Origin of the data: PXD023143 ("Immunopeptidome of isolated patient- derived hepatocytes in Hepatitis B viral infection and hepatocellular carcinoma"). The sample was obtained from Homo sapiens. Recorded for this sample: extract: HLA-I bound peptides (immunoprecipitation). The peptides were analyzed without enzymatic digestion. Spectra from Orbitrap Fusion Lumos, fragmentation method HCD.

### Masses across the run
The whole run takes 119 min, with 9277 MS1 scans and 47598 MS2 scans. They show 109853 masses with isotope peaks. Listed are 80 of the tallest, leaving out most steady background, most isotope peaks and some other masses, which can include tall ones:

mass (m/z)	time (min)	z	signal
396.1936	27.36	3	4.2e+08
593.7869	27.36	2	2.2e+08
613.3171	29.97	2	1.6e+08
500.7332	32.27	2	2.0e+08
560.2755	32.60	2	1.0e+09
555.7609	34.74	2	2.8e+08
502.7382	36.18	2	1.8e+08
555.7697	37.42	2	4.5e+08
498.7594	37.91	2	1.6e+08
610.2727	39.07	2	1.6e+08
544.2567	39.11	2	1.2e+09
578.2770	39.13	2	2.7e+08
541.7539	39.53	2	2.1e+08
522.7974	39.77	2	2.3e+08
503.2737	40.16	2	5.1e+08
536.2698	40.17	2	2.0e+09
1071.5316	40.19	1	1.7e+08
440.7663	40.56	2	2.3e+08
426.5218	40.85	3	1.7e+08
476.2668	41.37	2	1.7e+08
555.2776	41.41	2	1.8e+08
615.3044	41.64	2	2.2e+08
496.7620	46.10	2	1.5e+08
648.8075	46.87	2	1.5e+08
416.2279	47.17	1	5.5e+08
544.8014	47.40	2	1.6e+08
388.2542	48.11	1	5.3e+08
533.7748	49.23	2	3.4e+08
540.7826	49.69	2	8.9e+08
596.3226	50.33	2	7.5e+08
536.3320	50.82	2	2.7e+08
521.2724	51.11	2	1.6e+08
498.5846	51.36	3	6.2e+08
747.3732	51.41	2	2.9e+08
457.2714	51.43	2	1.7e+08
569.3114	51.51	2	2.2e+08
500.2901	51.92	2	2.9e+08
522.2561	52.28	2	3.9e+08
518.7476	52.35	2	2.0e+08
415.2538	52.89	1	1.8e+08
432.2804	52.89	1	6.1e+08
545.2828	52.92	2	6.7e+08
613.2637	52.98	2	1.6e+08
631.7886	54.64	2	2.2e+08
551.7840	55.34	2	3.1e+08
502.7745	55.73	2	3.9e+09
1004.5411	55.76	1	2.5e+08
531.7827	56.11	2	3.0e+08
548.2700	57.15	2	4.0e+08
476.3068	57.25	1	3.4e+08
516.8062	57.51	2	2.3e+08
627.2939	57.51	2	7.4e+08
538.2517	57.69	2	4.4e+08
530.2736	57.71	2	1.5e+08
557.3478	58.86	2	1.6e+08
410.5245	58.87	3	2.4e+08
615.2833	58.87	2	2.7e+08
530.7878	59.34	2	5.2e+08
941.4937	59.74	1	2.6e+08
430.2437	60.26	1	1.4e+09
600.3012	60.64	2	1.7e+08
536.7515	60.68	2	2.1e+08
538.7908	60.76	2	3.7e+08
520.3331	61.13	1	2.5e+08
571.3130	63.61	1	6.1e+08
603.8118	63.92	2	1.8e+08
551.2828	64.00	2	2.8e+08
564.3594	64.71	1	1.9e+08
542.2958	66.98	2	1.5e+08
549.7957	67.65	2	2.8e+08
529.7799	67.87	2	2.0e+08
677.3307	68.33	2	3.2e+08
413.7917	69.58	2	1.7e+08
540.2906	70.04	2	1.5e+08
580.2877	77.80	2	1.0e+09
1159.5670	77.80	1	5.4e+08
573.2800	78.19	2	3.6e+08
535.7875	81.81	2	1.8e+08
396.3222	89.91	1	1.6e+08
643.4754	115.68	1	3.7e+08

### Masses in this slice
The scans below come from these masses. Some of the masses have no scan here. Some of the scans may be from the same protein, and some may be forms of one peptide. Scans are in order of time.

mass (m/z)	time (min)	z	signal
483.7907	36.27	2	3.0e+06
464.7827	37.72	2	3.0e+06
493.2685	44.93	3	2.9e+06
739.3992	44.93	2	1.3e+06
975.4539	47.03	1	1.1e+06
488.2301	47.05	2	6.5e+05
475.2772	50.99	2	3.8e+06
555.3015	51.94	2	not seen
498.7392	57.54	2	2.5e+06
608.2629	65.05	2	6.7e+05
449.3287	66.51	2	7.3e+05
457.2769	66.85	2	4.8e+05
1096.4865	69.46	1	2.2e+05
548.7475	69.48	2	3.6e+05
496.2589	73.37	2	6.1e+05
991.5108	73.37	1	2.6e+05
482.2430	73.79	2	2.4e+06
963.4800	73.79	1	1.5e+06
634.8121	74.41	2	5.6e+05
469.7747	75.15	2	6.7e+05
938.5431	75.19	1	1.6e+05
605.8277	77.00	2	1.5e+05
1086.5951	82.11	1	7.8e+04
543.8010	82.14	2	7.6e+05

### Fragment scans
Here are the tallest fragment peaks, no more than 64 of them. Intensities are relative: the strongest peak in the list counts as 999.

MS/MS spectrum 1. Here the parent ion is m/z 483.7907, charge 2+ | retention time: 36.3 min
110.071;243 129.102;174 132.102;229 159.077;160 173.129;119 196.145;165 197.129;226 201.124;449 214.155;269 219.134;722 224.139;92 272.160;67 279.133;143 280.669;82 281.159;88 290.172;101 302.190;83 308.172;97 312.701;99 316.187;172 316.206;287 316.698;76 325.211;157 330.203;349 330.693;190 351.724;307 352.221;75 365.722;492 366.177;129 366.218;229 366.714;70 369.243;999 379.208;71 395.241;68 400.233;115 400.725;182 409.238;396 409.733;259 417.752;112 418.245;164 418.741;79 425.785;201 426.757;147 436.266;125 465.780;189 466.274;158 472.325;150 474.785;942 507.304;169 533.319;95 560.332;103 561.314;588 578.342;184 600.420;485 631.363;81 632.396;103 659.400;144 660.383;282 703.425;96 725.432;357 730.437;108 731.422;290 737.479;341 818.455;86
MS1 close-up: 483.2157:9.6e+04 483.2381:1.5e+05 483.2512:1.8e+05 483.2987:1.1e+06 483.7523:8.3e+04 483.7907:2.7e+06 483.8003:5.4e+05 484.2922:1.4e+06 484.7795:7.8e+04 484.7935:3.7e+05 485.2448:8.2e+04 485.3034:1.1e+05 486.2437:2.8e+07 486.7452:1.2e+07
Interpretation: QIKAHVASL
Confidence: 0.99
Source protein: Ubiquitin-like FUBI-ribosomal protein eS30 fusion protein (FAU, P62861)
Interpreted peaks: 132.102: y1 +L, 219.134: y2 +S, 290.172: y3 +A, 725.432: y7, 578.342: b5, 418.245: b8 2+ +VAS, 201.124: y2-H2O, 272.160: y3-H2O, 224.139: b2-H2O, 560.332: b5-H2O, 561.314: b5-NH3, 280.669: b5-H2O 2+, 281.159: b5-NH3 2+, 659.400: b6-H2O, 660.383: b6-NH3, 330.203: b6-H2O 2+, 330.693: b6-NH3 2+, 730.437: b7-H2O, 731.422: b7-NH3, 365.722: b7-H2O 2+, 366.218: b7-NH3 2+, 818.455: b8-NH3, 409.238: b8-H2O 2+, 409.733: b8-NH3 2+, 214.155: a2, 474.785: prec-H2O 2+, 159.077: AS internal, 308.172: AHV internal, 379.208: AHVA internal, 436.266: KAHV internal, 110.071: immonium H

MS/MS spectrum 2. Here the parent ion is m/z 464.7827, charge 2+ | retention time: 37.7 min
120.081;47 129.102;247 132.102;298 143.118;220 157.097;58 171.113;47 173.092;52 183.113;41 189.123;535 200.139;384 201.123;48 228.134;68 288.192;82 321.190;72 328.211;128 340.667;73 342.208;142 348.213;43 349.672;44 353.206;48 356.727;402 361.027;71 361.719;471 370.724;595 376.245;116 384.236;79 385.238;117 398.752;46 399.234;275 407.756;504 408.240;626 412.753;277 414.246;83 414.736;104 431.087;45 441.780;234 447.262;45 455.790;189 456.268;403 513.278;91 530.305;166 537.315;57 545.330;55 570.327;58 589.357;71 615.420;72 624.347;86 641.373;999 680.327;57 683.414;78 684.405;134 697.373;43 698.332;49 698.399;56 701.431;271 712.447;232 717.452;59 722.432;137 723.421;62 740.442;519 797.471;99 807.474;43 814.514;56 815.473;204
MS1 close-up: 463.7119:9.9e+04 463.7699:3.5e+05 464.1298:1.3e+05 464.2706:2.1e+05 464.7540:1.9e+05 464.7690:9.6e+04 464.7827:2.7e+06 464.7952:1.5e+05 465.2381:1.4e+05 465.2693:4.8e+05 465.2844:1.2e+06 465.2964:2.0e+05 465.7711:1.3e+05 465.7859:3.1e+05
Interpretation: NIREKVGL
Confidence: 0.99
Source protein: D-aspartate oxidase (DDO, Q99489)
Interpreted peaks: 132.102: y1 +L, 189.123: y2 +G, 288.192: y3 +V, 545.330: y5 +EK, 701.431: y6 +R, 814.514: y7 +I, 228.134: b2 +NI, 384.236: b3 +R, 513.278: b4 +E, 641.373: b5 +K, 321.190: b5 2+, 740.442: b6 +V, 370.724: b6 2+, 797.471: b7 +G, 399.234: b7 2+, 171.113: y2-H2O, 683.414: y6-H2O, 684.405: y6-NH3, 398.752: y7-H2O 2+, 624.347: b5-NH3, 722.432: b6-H2O, 723.421: b6-NH3, 361.719: b6-H2O 2+, 200.139: a2, 712.447: a6, 456.268: prec-NH3 2+, 129.102: VG-CO internal, 157.097: VG internal, 414.246: REK internal

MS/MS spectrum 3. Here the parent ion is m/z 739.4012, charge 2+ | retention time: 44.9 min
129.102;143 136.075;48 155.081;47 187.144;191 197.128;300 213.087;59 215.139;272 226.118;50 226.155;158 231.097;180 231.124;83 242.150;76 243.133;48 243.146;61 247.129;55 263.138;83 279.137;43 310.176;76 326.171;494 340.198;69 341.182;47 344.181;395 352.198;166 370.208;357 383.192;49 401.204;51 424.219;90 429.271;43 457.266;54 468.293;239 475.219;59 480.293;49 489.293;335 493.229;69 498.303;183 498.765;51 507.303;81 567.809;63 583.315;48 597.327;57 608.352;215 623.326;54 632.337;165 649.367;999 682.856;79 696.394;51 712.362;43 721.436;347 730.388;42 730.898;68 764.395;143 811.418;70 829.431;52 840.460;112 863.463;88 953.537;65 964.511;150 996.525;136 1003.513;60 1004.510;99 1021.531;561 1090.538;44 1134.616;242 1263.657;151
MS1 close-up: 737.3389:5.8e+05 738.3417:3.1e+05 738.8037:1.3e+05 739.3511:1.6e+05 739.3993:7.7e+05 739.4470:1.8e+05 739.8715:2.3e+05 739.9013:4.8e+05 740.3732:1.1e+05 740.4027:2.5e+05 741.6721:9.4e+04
Interpretation: LTELGTVDPKNKY
Confidence: 0.99
Source protein: Ras GTPase-activating-like protein IQGAP1 (IQGAP1, P46940)
Interpreted peaks: 310.176: y2 +KY, 424.219: y3 +N, 649.367: y5 +PK, 764.395: y6 +D, 863.463: y7 +V, 964.511: y8 +T, 1021.531: y9 +G, 1134.616: y10 +L, 567.809: y10 2+, 1263.657: y11 +E, 632.337: y11 2+, 682.856: y12 2+ +T, 215.139: b2 +LT, 344.181: b3 +E, 457.266: b4 +L, 829.431: b8, 1003.513: y9-H2O, 1004.510: y9-NH3, 623.326: y11-H2O 2+, 197.128: b2-H2O, 326.171: b3-H2O, 597.327: b6-H2O, 696.394: b7-H2O, 811.418: b8-H2O, 187.144: a2, 429.271: a4, 730.388: prec-H2O 2+, 213.087: DP internal, 226.155: PK internal, 231.097: TE internal, 243.133: EL internal, 243.146: KN internal, 340.198: PKN internal, 341.182: DPK internal, 401.204: TELG internal, 468.293: PKNK internal, 136.075: immonium Y

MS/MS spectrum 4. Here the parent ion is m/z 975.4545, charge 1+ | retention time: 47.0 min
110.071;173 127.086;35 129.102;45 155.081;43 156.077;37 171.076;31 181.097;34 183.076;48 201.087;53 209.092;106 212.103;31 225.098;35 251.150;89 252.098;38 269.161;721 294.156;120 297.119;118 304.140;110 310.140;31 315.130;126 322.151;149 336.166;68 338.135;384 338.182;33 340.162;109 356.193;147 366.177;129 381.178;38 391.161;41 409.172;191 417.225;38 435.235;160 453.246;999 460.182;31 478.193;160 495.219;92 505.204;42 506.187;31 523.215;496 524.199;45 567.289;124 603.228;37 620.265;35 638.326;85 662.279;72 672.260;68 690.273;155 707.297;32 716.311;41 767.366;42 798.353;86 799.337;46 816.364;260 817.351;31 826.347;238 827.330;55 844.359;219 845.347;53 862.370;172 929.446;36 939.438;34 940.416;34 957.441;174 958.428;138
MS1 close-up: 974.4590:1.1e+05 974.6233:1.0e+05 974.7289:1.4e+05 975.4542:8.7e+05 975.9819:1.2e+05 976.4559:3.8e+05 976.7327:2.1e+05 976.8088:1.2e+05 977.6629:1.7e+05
Interpretation: [-17.0265]-QPEANPSHL
Confidence: 0.99
Source protein: Palladin (PALLD, Q8WX93)
Interpreted peaks: 269.161: y2 +HL, 356.193: y3 +S, 453.246: y4 +P, 567.289: y5 +N, 638.326: y6 +A, 767.366: y7 +E, 209.092: b2 +[-17.0265]-QP, 338.135: b3 +E, 409.172: b4 +A, 523.215: b5 +N, 620.265: b6 +P, 707.297: b7 +S, 844.359: b8 +H, 251.150: y2-H2O, 338.182: y3-H2O, 435.235: y4-H2O, 391.161: b4-H2O, 505.204: b5-H2O, 506.187: b5-NH3, 690.273: b7-NH3, 826.347: b8-H2O, 827.330: b8-NH3, 181.097: a2, 310.140: a3, 381.178: a4, 495.219: a5, 816.364: a8, 957.441: prec-H2O, 958.428: prec-NH3, 183.076: EA-H2O internal, 201.087: EA internal, 212.103: NP internal, 225.098: SH internal, 297.119: EAN-H2O internal, 304.140: PSH-H2O internal, 315.130: EAN internal, 322.151: PSH internal, 110.071: immonium H

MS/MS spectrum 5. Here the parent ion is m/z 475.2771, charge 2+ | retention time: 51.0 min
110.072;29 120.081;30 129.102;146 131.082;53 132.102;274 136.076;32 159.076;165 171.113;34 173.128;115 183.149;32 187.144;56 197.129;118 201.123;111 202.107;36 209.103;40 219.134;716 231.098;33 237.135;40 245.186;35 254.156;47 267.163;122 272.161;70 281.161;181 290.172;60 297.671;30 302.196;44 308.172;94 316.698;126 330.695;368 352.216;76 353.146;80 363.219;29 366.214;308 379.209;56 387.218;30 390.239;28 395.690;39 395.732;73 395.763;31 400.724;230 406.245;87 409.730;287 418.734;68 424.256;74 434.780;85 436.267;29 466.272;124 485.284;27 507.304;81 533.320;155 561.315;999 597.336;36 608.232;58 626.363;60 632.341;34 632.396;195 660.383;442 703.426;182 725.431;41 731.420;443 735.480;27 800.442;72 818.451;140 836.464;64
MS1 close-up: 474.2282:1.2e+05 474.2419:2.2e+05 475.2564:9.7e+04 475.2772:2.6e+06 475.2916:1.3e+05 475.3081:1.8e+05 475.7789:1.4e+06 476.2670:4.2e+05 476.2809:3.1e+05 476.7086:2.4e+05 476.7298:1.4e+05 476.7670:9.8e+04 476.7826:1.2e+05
Against scan 1, this peptide measures about 17.03 Da lighter. Recurring here: that scan's y1, y2, y3 and y7. Shifted by that mass, divided by the ion's charge: that scan's b5 to 561.315, b8 2+ to 409.730.
Interpretation: [-17.0265]-QIKAHVASL
Confidence: 0.99
Source protein: Ubiquitin-like FUBI-ribosomal protein eS30 fusion protein (FAU, P62861)
Interpreted peaks: 132.102: y1 +L, 219.134: y2 +S, 290.172: y3 +A, 597.336: y6 +AHV, 725.431: y7 +K, 363.219: y7 2+, 424.256: b4, 561.315: b5 +H, 281.161: b5 2+, 660.383: b6 +V, 330.695: b6 2+, 731.420: b7 +A, 366.214: b7 2+, 818.451: b8 +S, 409.730: b8 2+, 201.123: y2-H2O, 272.161: y3-H2O, 406.245: b4-H2O, 800.442: b8-H2O, 400.724: b8-H2O 2+, 197.129: a2, 533.320: a5, 703.426: a7, 466.272: prec-H2O 2+, 131.082: AS-CO internal, 159.076: AS internal, 171.113: VA internal, 209.103: AH internal, 237.135: HV internal, 308.172: AHV internal, 379.209: AHVA internal, 436.267: KAHV internal, 110.072: immonium H

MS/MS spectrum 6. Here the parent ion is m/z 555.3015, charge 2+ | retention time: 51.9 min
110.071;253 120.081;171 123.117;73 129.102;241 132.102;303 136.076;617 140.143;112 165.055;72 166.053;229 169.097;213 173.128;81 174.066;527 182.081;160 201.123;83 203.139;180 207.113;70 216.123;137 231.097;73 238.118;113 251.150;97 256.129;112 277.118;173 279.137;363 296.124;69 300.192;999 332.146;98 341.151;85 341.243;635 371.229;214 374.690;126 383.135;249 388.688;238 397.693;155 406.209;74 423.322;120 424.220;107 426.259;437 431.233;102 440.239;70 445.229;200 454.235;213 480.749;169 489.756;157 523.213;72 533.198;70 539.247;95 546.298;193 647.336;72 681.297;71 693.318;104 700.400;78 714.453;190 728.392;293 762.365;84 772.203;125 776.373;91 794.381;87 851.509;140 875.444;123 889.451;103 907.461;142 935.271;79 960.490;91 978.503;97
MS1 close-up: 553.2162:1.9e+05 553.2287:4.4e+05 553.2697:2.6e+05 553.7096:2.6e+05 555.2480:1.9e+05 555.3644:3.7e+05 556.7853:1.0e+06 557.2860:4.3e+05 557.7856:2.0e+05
Interpretation: EEHERILAI
Confidence: 0.99
Source protein: Ras GTPase-activating-like protein IQGAP1 (IQGAP1, P46940)
Interpreted peaks: 132.102: y1 +I, 203.139: y2 +A, 714.453: y6, 851.509: y7 +H, 426.259: y7 2+, 681.297: b5, 341.151: b5 2+, 794.381: b6 +I, 397.693: b6 2+, 907.461: b7 +L, 454.235: b7 2+, 978.503: b8 +A, 489.756: b8 2+, 332.146: b5-H2O 2+, 776.373: b6-H2O, 388.688: b6-H2O 2+, 889.451: b7-H2O, 445.229: b7-H2O 2+, 960.490: b8-H2O, 480.749: b8-H2O 2+, 231.097: a2, 546.298: prec-H2O 2+, 110.071: immonium H

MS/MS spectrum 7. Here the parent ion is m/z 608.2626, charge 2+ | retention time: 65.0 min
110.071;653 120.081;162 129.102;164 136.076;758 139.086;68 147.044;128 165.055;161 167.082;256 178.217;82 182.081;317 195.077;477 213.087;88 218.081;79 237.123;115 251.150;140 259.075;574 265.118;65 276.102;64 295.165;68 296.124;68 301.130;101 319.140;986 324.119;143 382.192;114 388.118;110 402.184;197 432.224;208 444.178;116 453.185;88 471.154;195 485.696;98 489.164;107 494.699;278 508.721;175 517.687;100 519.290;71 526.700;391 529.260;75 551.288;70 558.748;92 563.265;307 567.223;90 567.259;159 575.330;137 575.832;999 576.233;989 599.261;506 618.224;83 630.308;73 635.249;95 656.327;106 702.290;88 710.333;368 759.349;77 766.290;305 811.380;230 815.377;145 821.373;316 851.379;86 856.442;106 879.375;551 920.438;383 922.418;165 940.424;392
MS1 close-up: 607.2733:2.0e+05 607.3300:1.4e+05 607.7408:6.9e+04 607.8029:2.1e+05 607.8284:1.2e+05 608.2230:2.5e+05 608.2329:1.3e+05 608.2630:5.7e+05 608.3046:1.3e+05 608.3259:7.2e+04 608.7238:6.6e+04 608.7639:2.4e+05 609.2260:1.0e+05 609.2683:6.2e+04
Interpretation: QM[+15.9949]ETFMLHY
Confidence: 0.99
Source protein: Ras GTPase-activating-like protein IQGAP1 (IQGAP1, P46940)
Interpreted peaks: 182.081: y1 +Y, 319.140: y2 +H, 432.224: y3 +L, 563.265: y4 +M, 710.333: y5 +F, 811.380: y6 +T, 940.424: y7 +E, 276.102: b2 +QM[+15.9949], 301.130: y2-H2O, 922.418: y7-H2O, 259.075: b2-NH3, 388.118: b3-NH3, 489.164: b4-NH3, 635.249: b5-H2O, 766.290: b6-H2O, 879.375: b7-H2O, 508.721: b8-H2O 2+, 599.261: prec-H2O 2+, 251.150: LH internal, 382.192: MLH internal, 529.260: FMLH internal, 110.071: immonium H, 120.081: immonium F, 136.076: immonium Y

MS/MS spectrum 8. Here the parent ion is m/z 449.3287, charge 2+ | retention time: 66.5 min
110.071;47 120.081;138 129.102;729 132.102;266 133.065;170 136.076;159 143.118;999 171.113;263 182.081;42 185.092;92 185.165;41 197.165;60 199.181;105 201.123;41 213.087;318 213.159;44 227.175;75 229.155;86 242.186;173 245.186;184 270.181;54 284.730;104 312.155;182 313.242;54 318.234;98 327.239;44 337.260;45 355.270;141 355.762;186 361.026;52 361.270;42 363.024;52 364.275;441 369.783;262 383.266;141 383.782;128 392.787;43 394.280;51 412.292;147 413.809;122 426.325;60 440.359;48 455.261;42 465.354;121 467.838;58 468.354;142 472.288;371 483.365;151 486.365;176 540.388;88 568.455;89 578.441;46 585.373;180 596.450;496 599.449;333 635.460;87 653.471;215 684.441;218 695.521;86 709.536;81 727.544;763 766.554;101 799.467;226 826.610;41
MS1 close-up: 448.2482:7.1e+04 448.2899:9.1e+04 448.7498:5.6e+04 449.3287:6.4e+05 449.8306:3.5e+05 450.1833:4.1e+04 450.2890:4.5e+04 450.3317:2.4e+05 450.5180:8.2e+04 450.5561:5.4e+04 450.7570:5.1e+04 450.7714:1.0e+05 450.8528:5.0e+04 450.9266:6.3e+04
Interpretation: AVKLKLLL
Confidence: 0.99
Source protein: Negative elongation factor A (NELFA, Q9H3P2)
Interpreted peaks: 132.102: y1 +L, 245.186: y2 +L, 486.365: y4 +KL, 599.449: y5 +L, 727.544: y6 +K, 364.275: y6 2+, 826.610: y7 +V, 413.809: y7 2+, 171.113: b2 +AV, 412.292: b4 +KL, 540.388: b5 +K, 653.471: b6 +L, 327.239: b6 2+, 766.554: b7 +L, 383.782: b7 2+, 227.175: y2-H2O, 468.354: y4-H2O, 355.762: y6-NH3 2+, 394.280: b4-H2O, 635.460: b6-H2O, 318.234: b6-H2O 2+, 143.118: a2, 242.186: KL internal, 355.270: LKL internal, 483.365: KLKL internal

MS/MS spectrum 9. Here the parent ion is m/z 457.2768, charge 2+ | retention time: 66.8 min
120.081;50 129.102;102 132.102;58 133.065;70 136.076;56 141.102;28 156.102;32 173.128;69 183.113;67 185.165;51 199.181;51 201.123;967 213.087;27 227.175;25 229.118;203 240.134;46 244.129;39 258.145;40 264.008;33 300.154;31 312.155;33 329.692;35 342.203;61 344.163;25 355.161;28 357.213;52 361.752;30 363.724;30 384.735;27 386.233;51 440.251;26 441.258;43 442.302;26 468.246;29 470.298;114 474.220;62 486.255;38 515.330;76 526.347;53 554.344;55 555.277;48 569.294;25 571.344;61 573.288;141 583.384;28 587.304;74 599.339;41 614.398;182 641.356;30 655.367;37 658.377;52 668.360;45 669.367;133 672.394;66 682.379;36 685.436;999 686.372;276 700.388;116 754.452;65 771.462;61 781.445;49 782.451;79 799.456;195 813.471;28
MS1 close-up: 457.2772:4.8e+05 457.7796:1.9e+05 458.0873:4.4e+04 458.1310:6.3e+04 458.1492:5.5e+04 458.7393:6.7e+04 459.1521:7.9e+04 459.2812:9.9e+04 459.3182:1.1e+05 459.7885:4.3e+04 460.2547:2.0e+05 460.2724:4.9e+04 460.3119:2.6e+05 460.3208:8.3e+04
Interpretation: DIAVRNIL
Confidence: 0.90
Source protein: Protein-tyrosine kinase 2-beta (PTK2B, Q14289)
Interpreted peaks: 132.102: y1 +L, 515.330: y4 +RNI, 614.398: y5 +V, 685.436: y6 +A, 229.118: b2 +DI, 300.154: b3 +A, 669.367: b6 +VRN, 782.451: b7 +I, 227.175: y2-H2O, 342.203: y3-NH3, 201.123: a2, 754.452: a7, 441.258: AVRN internal

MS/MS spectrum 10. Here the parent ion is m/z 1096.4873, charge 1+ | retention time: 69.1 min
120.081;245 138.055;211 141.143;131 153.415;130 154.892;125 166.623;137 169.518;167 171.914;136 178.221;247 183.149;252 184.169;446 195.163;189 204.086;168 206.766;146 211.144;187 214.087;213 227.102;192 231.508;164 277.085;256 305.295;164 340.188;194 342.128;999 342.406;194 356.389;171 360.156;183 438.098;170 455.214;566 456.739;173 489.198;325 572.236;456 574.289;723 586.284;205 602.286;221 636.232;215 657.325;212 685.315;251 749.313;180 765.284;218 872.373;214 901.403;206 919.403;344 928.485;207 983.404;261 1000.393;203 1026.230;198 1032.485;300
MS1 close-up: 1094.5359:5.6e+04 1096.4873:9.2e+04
Interpretation: LPEDFM[+15.9949]ESL
Confidence: 0.99
Source protein: Protein-tyrosine kinase 2-beta (PTK2B, Q14289)
Interpreted peaks: 983.404: y8, 211.144: b2 +LP, 340.188: b3 +E, 455.214: b4 +D, 602.286: b5 +F, 749.313: b6 +M[+15.9949], 919.403: y8-CH4SO, 685.315: b6-CH4SO, 183.149: a2, 574.289: a5, 1032.485: prec-CH4SO, 120.081: immonium F

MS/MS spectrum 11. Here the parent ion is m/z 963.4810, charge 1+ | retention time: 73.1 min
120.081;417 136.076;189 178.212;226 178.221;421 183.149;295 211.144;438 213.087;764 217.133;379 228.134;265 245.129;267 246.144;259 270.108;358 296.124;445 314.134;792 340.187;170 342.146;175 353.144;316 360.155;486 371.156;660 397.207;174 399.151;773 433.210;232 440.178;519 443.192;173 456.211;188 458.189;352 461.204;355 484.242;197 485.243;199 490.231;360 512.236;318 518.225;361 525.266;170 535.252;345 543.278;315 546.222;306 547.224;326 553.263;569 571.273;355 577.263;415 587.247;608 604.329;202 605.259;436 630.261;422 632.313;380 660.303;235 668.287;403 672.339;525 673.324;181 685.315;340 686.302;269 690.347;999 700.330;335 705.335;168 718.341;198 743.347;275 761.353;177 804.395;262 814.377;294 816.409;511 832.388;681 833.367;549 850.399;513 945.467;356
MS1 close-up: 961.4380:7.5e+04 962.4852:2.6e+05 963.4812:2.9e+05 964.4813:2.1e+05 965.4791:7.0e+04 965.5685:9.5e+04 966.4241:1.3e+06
Interpretation: FPDTGSLNL
Confidence: 0.99
Source protein: Negative elongation factor A (NELFA, Q9H3P2)
Interpreted peaks: 246.144: y2 +NL, 604.329: y6, 816.409: y8 +PD, 245.129: b2 +FP, 360.155: b3 +D, 461.204: b4 +T, 518.225: b5 +G, 605.259: b6 +S, 718.341: b7 +L, 832.388: b8 +N, 228.134: y2-H2O, 443.192: b4-H2O, 587.247: b6-H2O, 700.330: b7-H2O, 814.377: b8-H2O, 217.133: a2, 433.210: a4, 490.231: a5, 577.263: a6, 690.347: a7, 804.395: a8, 945.467: prec-H2O, 296.124: PDT-H2O internal, 314.134: PDT internal, 371.156: PDTG internal, 458.189: PDTGS internal, 571.273: PDTGSL internal, 120.081: immonium F

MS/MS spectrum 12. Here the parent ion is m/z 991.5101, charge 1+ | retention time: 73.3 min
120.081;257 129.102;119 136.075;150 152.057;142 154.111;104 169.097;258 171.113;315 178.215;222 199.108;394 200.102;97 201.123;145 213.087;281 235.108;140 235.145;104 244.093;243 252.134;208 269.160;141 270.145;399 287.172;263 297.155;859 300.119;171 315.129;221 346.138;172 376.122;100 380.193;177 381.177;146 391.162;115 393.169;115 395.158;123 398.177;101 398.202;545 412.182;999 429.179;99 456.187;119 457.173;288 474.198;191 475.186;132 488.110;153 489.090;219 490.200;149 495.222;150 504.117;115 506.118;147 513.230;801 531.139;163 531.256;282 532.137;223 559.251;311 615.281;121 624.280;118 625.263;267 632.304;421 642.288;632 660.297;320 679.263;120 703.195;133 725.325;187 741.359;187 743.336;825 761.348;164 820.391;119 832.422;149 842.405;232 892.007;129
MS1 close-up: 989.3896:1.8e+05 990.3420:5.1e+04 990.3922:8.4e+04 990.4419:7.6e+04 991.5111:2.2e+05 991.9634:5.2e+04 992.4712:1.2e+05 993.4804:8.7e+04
Interpretation: TPAQDFTVI
Confidence: 0.99
Source protein: Pepsin A (PGA, P00791, Sus scrofa), a common contaminant
Interpreted peaks: 199.108: b2 +TP, 270.145: b3 +A, 398.202: b4 +Q, 513.230: b5 +D, 660.297: b6 +F, 761.348: b7 +T, 380.193: b4-H2O, 381.177: b4-NH3, 495.222: b5-H2O, 642.288: b6-H2O, 743.336: b7-H2O, 842.405: b8-H2O, 171.113: a2, 632.304: a6, 297.155: PAQ internal, 315.129: AQD internal, 391.162: QDF internal, 412.182: PAQD internal, 559.251: PAQDF internal, 120.081: immonium F

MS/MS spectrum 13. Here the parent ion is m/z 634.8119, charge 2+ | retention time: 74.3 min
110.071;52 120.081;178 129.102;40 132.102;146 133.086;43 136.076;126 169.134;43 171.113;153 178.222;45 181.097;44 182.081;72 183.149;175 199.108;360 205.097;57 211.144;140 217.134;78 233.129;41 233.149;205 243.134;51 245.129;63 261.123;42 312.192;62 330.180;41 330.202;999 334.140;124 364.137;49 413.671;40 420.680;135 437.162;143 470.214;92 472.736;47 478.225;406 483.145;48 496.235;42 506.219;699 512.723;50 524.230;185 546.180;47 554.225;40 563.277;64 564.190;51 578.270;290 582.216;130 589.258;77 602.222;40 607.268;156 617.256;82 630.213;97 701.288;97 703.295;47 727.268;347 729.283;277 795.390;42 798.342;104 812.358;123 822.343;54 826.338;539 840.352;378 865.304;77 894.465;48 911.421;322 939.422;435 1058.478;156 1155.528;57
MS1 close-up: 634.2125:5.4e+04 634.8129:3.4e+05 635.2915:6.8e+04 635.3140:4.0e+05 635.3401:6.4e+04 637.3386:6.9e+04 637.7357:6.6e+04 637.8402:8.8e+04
Interpretation: LPFDDDHVPTL
Confidence: 0.99
Source protein: 5'-AMP-activated protein kinase catalytic subunit alpha-1 (PRKAA1, Q13131)
Interpreted peaks: 132.102: y1 +L, 233.149: y2 +T, 330.202: y3 +P, 1058.478: y9, 1155.528: y10 +P, 578.270: y10 2+, 211.144: b2 +LP, 703.295: b6, 840.352: b7 +H, 420.680: b7 2+, 939.422: b8 +V, 470.214: b8 2+, 312.192: y3-H2O, 822.343: b7-H2O, 183.149: a2, 812.358: a7, 911.421: a8, 171.113: PT-CO internal, 181.097: PT-H2O internal, 199.108: PT internal, 217.134: PF-CO internal, 245.129: PF internal, 483.145: DDDH internal, 727.268: PFDDDH internal, 110.071: immonium H, 120.081: immonium F

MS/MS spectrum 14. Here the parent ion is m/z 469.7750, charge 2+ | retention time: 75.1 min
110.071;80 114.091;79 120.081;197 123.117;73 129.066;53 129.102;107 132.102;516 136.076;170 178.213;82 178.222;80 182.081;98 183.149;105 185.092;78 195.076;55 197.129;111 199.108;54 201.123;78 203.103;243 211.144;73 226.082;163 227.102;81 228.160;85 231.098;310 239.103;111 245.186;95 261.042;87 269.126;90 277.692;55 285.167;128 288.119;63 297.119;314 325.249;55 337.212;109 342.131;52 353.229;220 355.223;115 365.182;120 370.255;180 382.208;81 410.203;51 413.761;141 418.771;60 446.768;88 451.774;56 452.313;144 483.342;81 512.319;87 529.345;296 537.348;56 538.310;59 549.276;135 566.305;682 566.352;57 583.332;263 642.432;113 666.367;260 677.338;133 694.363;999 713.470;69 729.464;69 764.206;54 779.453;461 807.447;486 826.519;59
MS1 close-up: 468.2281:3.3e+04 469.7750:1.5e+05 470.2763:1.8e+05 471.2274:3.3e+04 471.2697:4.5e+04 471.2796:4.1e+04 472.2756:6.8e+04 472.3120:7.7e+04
Interpretation: [-17.0265]-QNALRQIL
Confidence: 0.99
Source protein: Ras GTPase-activating-like protein IQGAP1 (IQGAP1, P46940)
Interpreted peaks: 132.102: y1 +L, 245.186: y2 +I, 529.345: y4 +RQ, 642.432: y5 +L, 713.470: y6 +A, 226.082: b2 +[-17.0265]-QN, 297.119: b3 +A, 410.203: b4 +L, 566.305: b5 +R, 694.363: b6 +Q, 807.447: b7 +I, 114.091: y1-H2O, 512.319: y4-NH3, 549.276: b5-NH3, 677.338: b6-NH3, 269.126: a3, 382.208: a4, 538.310: a5, 666.367: a6, 779.453: a7, 285.167: RQ internal

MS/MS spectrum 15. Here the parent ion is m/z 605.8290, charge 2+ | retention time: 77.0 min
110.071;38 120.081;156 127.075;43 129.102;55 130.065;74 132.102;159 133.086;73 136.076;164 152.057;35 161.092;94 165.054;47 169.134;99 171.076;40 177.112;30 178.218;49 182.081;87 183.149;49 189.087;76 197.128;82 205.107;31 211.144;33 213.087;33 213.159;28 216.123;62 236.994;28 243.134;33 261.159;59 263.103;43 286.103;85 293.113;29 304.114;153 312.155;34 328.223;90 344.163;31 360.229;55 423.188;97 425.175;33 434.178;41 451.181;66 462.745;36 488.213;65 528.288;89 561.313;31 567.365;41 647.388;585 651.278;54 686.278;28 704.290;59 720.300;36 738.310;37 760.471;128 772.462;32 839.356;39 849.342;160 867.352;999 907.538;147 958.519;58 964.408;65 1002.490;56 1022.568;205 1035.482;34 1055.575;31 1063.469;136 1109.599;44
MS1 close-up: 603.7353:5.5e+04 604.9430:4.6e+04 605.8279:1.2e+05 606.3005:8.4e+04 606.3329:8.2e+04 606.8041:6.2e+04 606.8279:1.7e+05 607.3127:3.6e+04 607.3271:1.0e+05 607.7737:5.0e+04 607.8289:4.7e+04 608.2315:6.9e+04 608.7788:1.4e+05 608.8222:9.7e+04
Interpretation: TSDFIPRLVY
Confidence: 0.98
Source protein: Anoctamin-1 (ANO1, Q5XXA6) (or a close relative)
Interpreted peaks: 182.081: y1 +Y, 647.388: y5, 760.471: y6 +I, 907.538: y7 +F, 1022.568: y8 +D, 1109.599: y9 +S, 189.087: b2 +TS, 304.114: b3 +D, 451.181: b4 +F, 171.076: b2-H2O, 286.103: b3-H2O, 161.092: a2, 423.188: a4, 120.081: immonium F, 136.076: immonium Y

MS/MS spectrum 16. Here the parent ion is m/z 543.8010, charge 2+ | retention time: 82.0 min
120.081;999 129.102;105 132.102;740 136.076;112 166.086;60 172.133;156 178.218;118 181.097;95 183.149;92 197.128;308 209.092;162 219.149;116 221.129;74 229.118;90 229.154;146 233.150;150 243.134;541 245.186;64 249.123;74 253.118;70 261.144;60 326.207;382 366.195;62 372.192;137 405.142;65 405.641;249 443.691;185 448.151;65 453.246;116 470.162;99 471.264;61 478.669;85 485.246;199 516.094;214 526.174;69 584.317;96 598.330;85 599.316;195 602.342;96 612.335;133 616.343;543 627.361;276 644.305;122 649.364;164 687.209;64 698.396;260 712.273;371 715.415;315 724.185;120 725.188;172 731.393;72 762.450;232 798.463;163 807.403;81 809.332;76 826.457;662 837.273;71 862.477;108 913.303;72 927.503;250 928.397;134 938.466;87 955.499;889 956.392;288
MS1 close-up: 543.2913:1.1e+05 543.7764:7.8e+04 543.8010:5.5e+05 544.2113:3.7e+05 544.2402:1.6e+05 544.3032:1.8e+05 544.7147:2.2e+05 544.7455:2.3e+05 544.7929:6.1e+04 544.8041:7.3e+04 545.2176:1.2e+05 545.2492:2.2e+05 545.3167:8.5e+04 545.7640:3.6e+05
Interpretation: [-17.0265]-QLFVRAQEL
Confidence: 0.99
Source protein: Ubiquitin-like FUBI-ribosomal protein eS30 fusion protein (FAU, P62861)
Interpreted peaks: 132.102: y1 +L, 261.144: y2 +E, 616.343: y5 +RAQ, 715.415: y6 +V, 862.477: y7 +F, 372.192: b3 +[-17.0265]-QLF, 471.264: b4 +V, 627.361: b5 +R, 698.396: b6 +A, 826.457: b7 +Q, 955.499: b8 +E, 243.134: y2-H2O, 598.330: y5-H2O, 599.316: y5-NH3, 453.246: b4-H2O, 938.466: b8-NH3, 197.128: a2, 798.463: a7, 927.503: a8, 485.246: RAQE internal, 120.081: immonium F

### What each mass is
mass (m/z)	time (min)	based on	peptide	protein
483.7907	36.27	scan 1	QIKAHVASL	FAU
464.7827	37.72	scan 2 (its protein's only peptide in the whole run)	NIREKVGL	DDO (rests on one peptide)
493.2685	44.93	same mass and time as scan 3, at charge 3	LTELGTVDPKNKY	IQGAP1
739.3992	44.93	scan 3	LTELGTVDPKNKY	IQGAP1
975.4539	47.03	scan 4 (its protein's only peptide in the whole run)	[-17.0265]-QPEANPSHL	PALLD (rests on one peptide)
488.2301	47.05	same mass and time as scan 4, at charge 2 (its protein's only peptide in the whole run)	[-17.0265]-QPEANPSHL	PALLD (rests on one peptide)
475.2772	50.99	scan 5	[-17.0265]-QIKAHVASL	FAU
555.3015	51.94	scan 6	EEHERILAI	IQGAP1
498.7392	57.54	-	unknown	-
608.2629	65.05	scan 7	QM[+15.9949]ETFMLHY	IQGAP1
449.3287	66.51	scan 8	AVKLKLLL	NELFA
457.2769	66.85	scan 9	DIAVRNIL	PTK2B
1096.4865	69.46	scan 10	LPEDFM[+15.9949]ESL	PTK2B
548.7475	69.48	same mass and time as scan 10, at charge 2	LPEDFM[+15.9949]ESL	PTK2B
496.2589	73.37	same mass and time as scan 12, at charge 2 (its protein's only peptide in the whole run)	TPAQDFTVI	PGA of Sus scrofa, a contaminant (rests on one peptide)
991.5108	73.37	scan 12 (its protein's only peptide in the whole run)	TPAQDFTVI	PGA of Sus scrofa, a contaminant (rests on one peptide)
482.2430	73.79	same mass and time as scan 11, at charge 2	FPDTGSLNL	NELFA
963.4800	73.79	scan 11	FPDTGSLNL	NELFA
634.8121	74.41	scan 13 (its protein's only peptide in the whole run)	LPFDDDHVPTL	PRKAA1 (rests on one peptide)
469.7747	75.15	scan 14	[-17.0265]-QNALRQIL	IQGAP1
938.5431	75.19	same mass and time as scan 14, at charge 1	[-17.0265]-QNALRQIL	IQGAP1
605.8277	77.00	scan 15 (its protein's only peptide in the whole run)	TSDFIPRLVY	ANO1 (or a close relative) (rests on one peptide)
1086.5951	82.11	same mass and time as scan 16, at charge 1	[-17.0265]-QLFVRAQEL	FAU
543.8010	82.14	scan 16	[-17.0265]-QLFVRAQEL	FAU

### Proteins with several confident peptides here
- Scans 1, 5 and 16: 2 peptides of Ubiquitin-like FUBI-ribosomal protein eS30 fusion protein (FAU, P62861). These scans cover residues 2-10 and 23-31 of its 133 residues.
- Scans 3, 6, 7 and 14: 4 peptides of Ras GTPase-activating-like protein IQGAP1 (IQGAP1, P46940). These scans cover residues 534-542, 1065-1072, 1466-1478 and 1611-1619 of its 1657 residues.
- Scans 8 and 11: 2 peptides of Negative elongation factor A (NELFA, Q9H3P2). These scans cover residues 51-58 and 100-108 of its 528 residues.
- Scans 9 and 10: 2 peptides of Protein-tyrosine kinase 2-beta (PTK2B, Q14289). These scans cover residues 136-144 and 549-556 of its 1009 residues.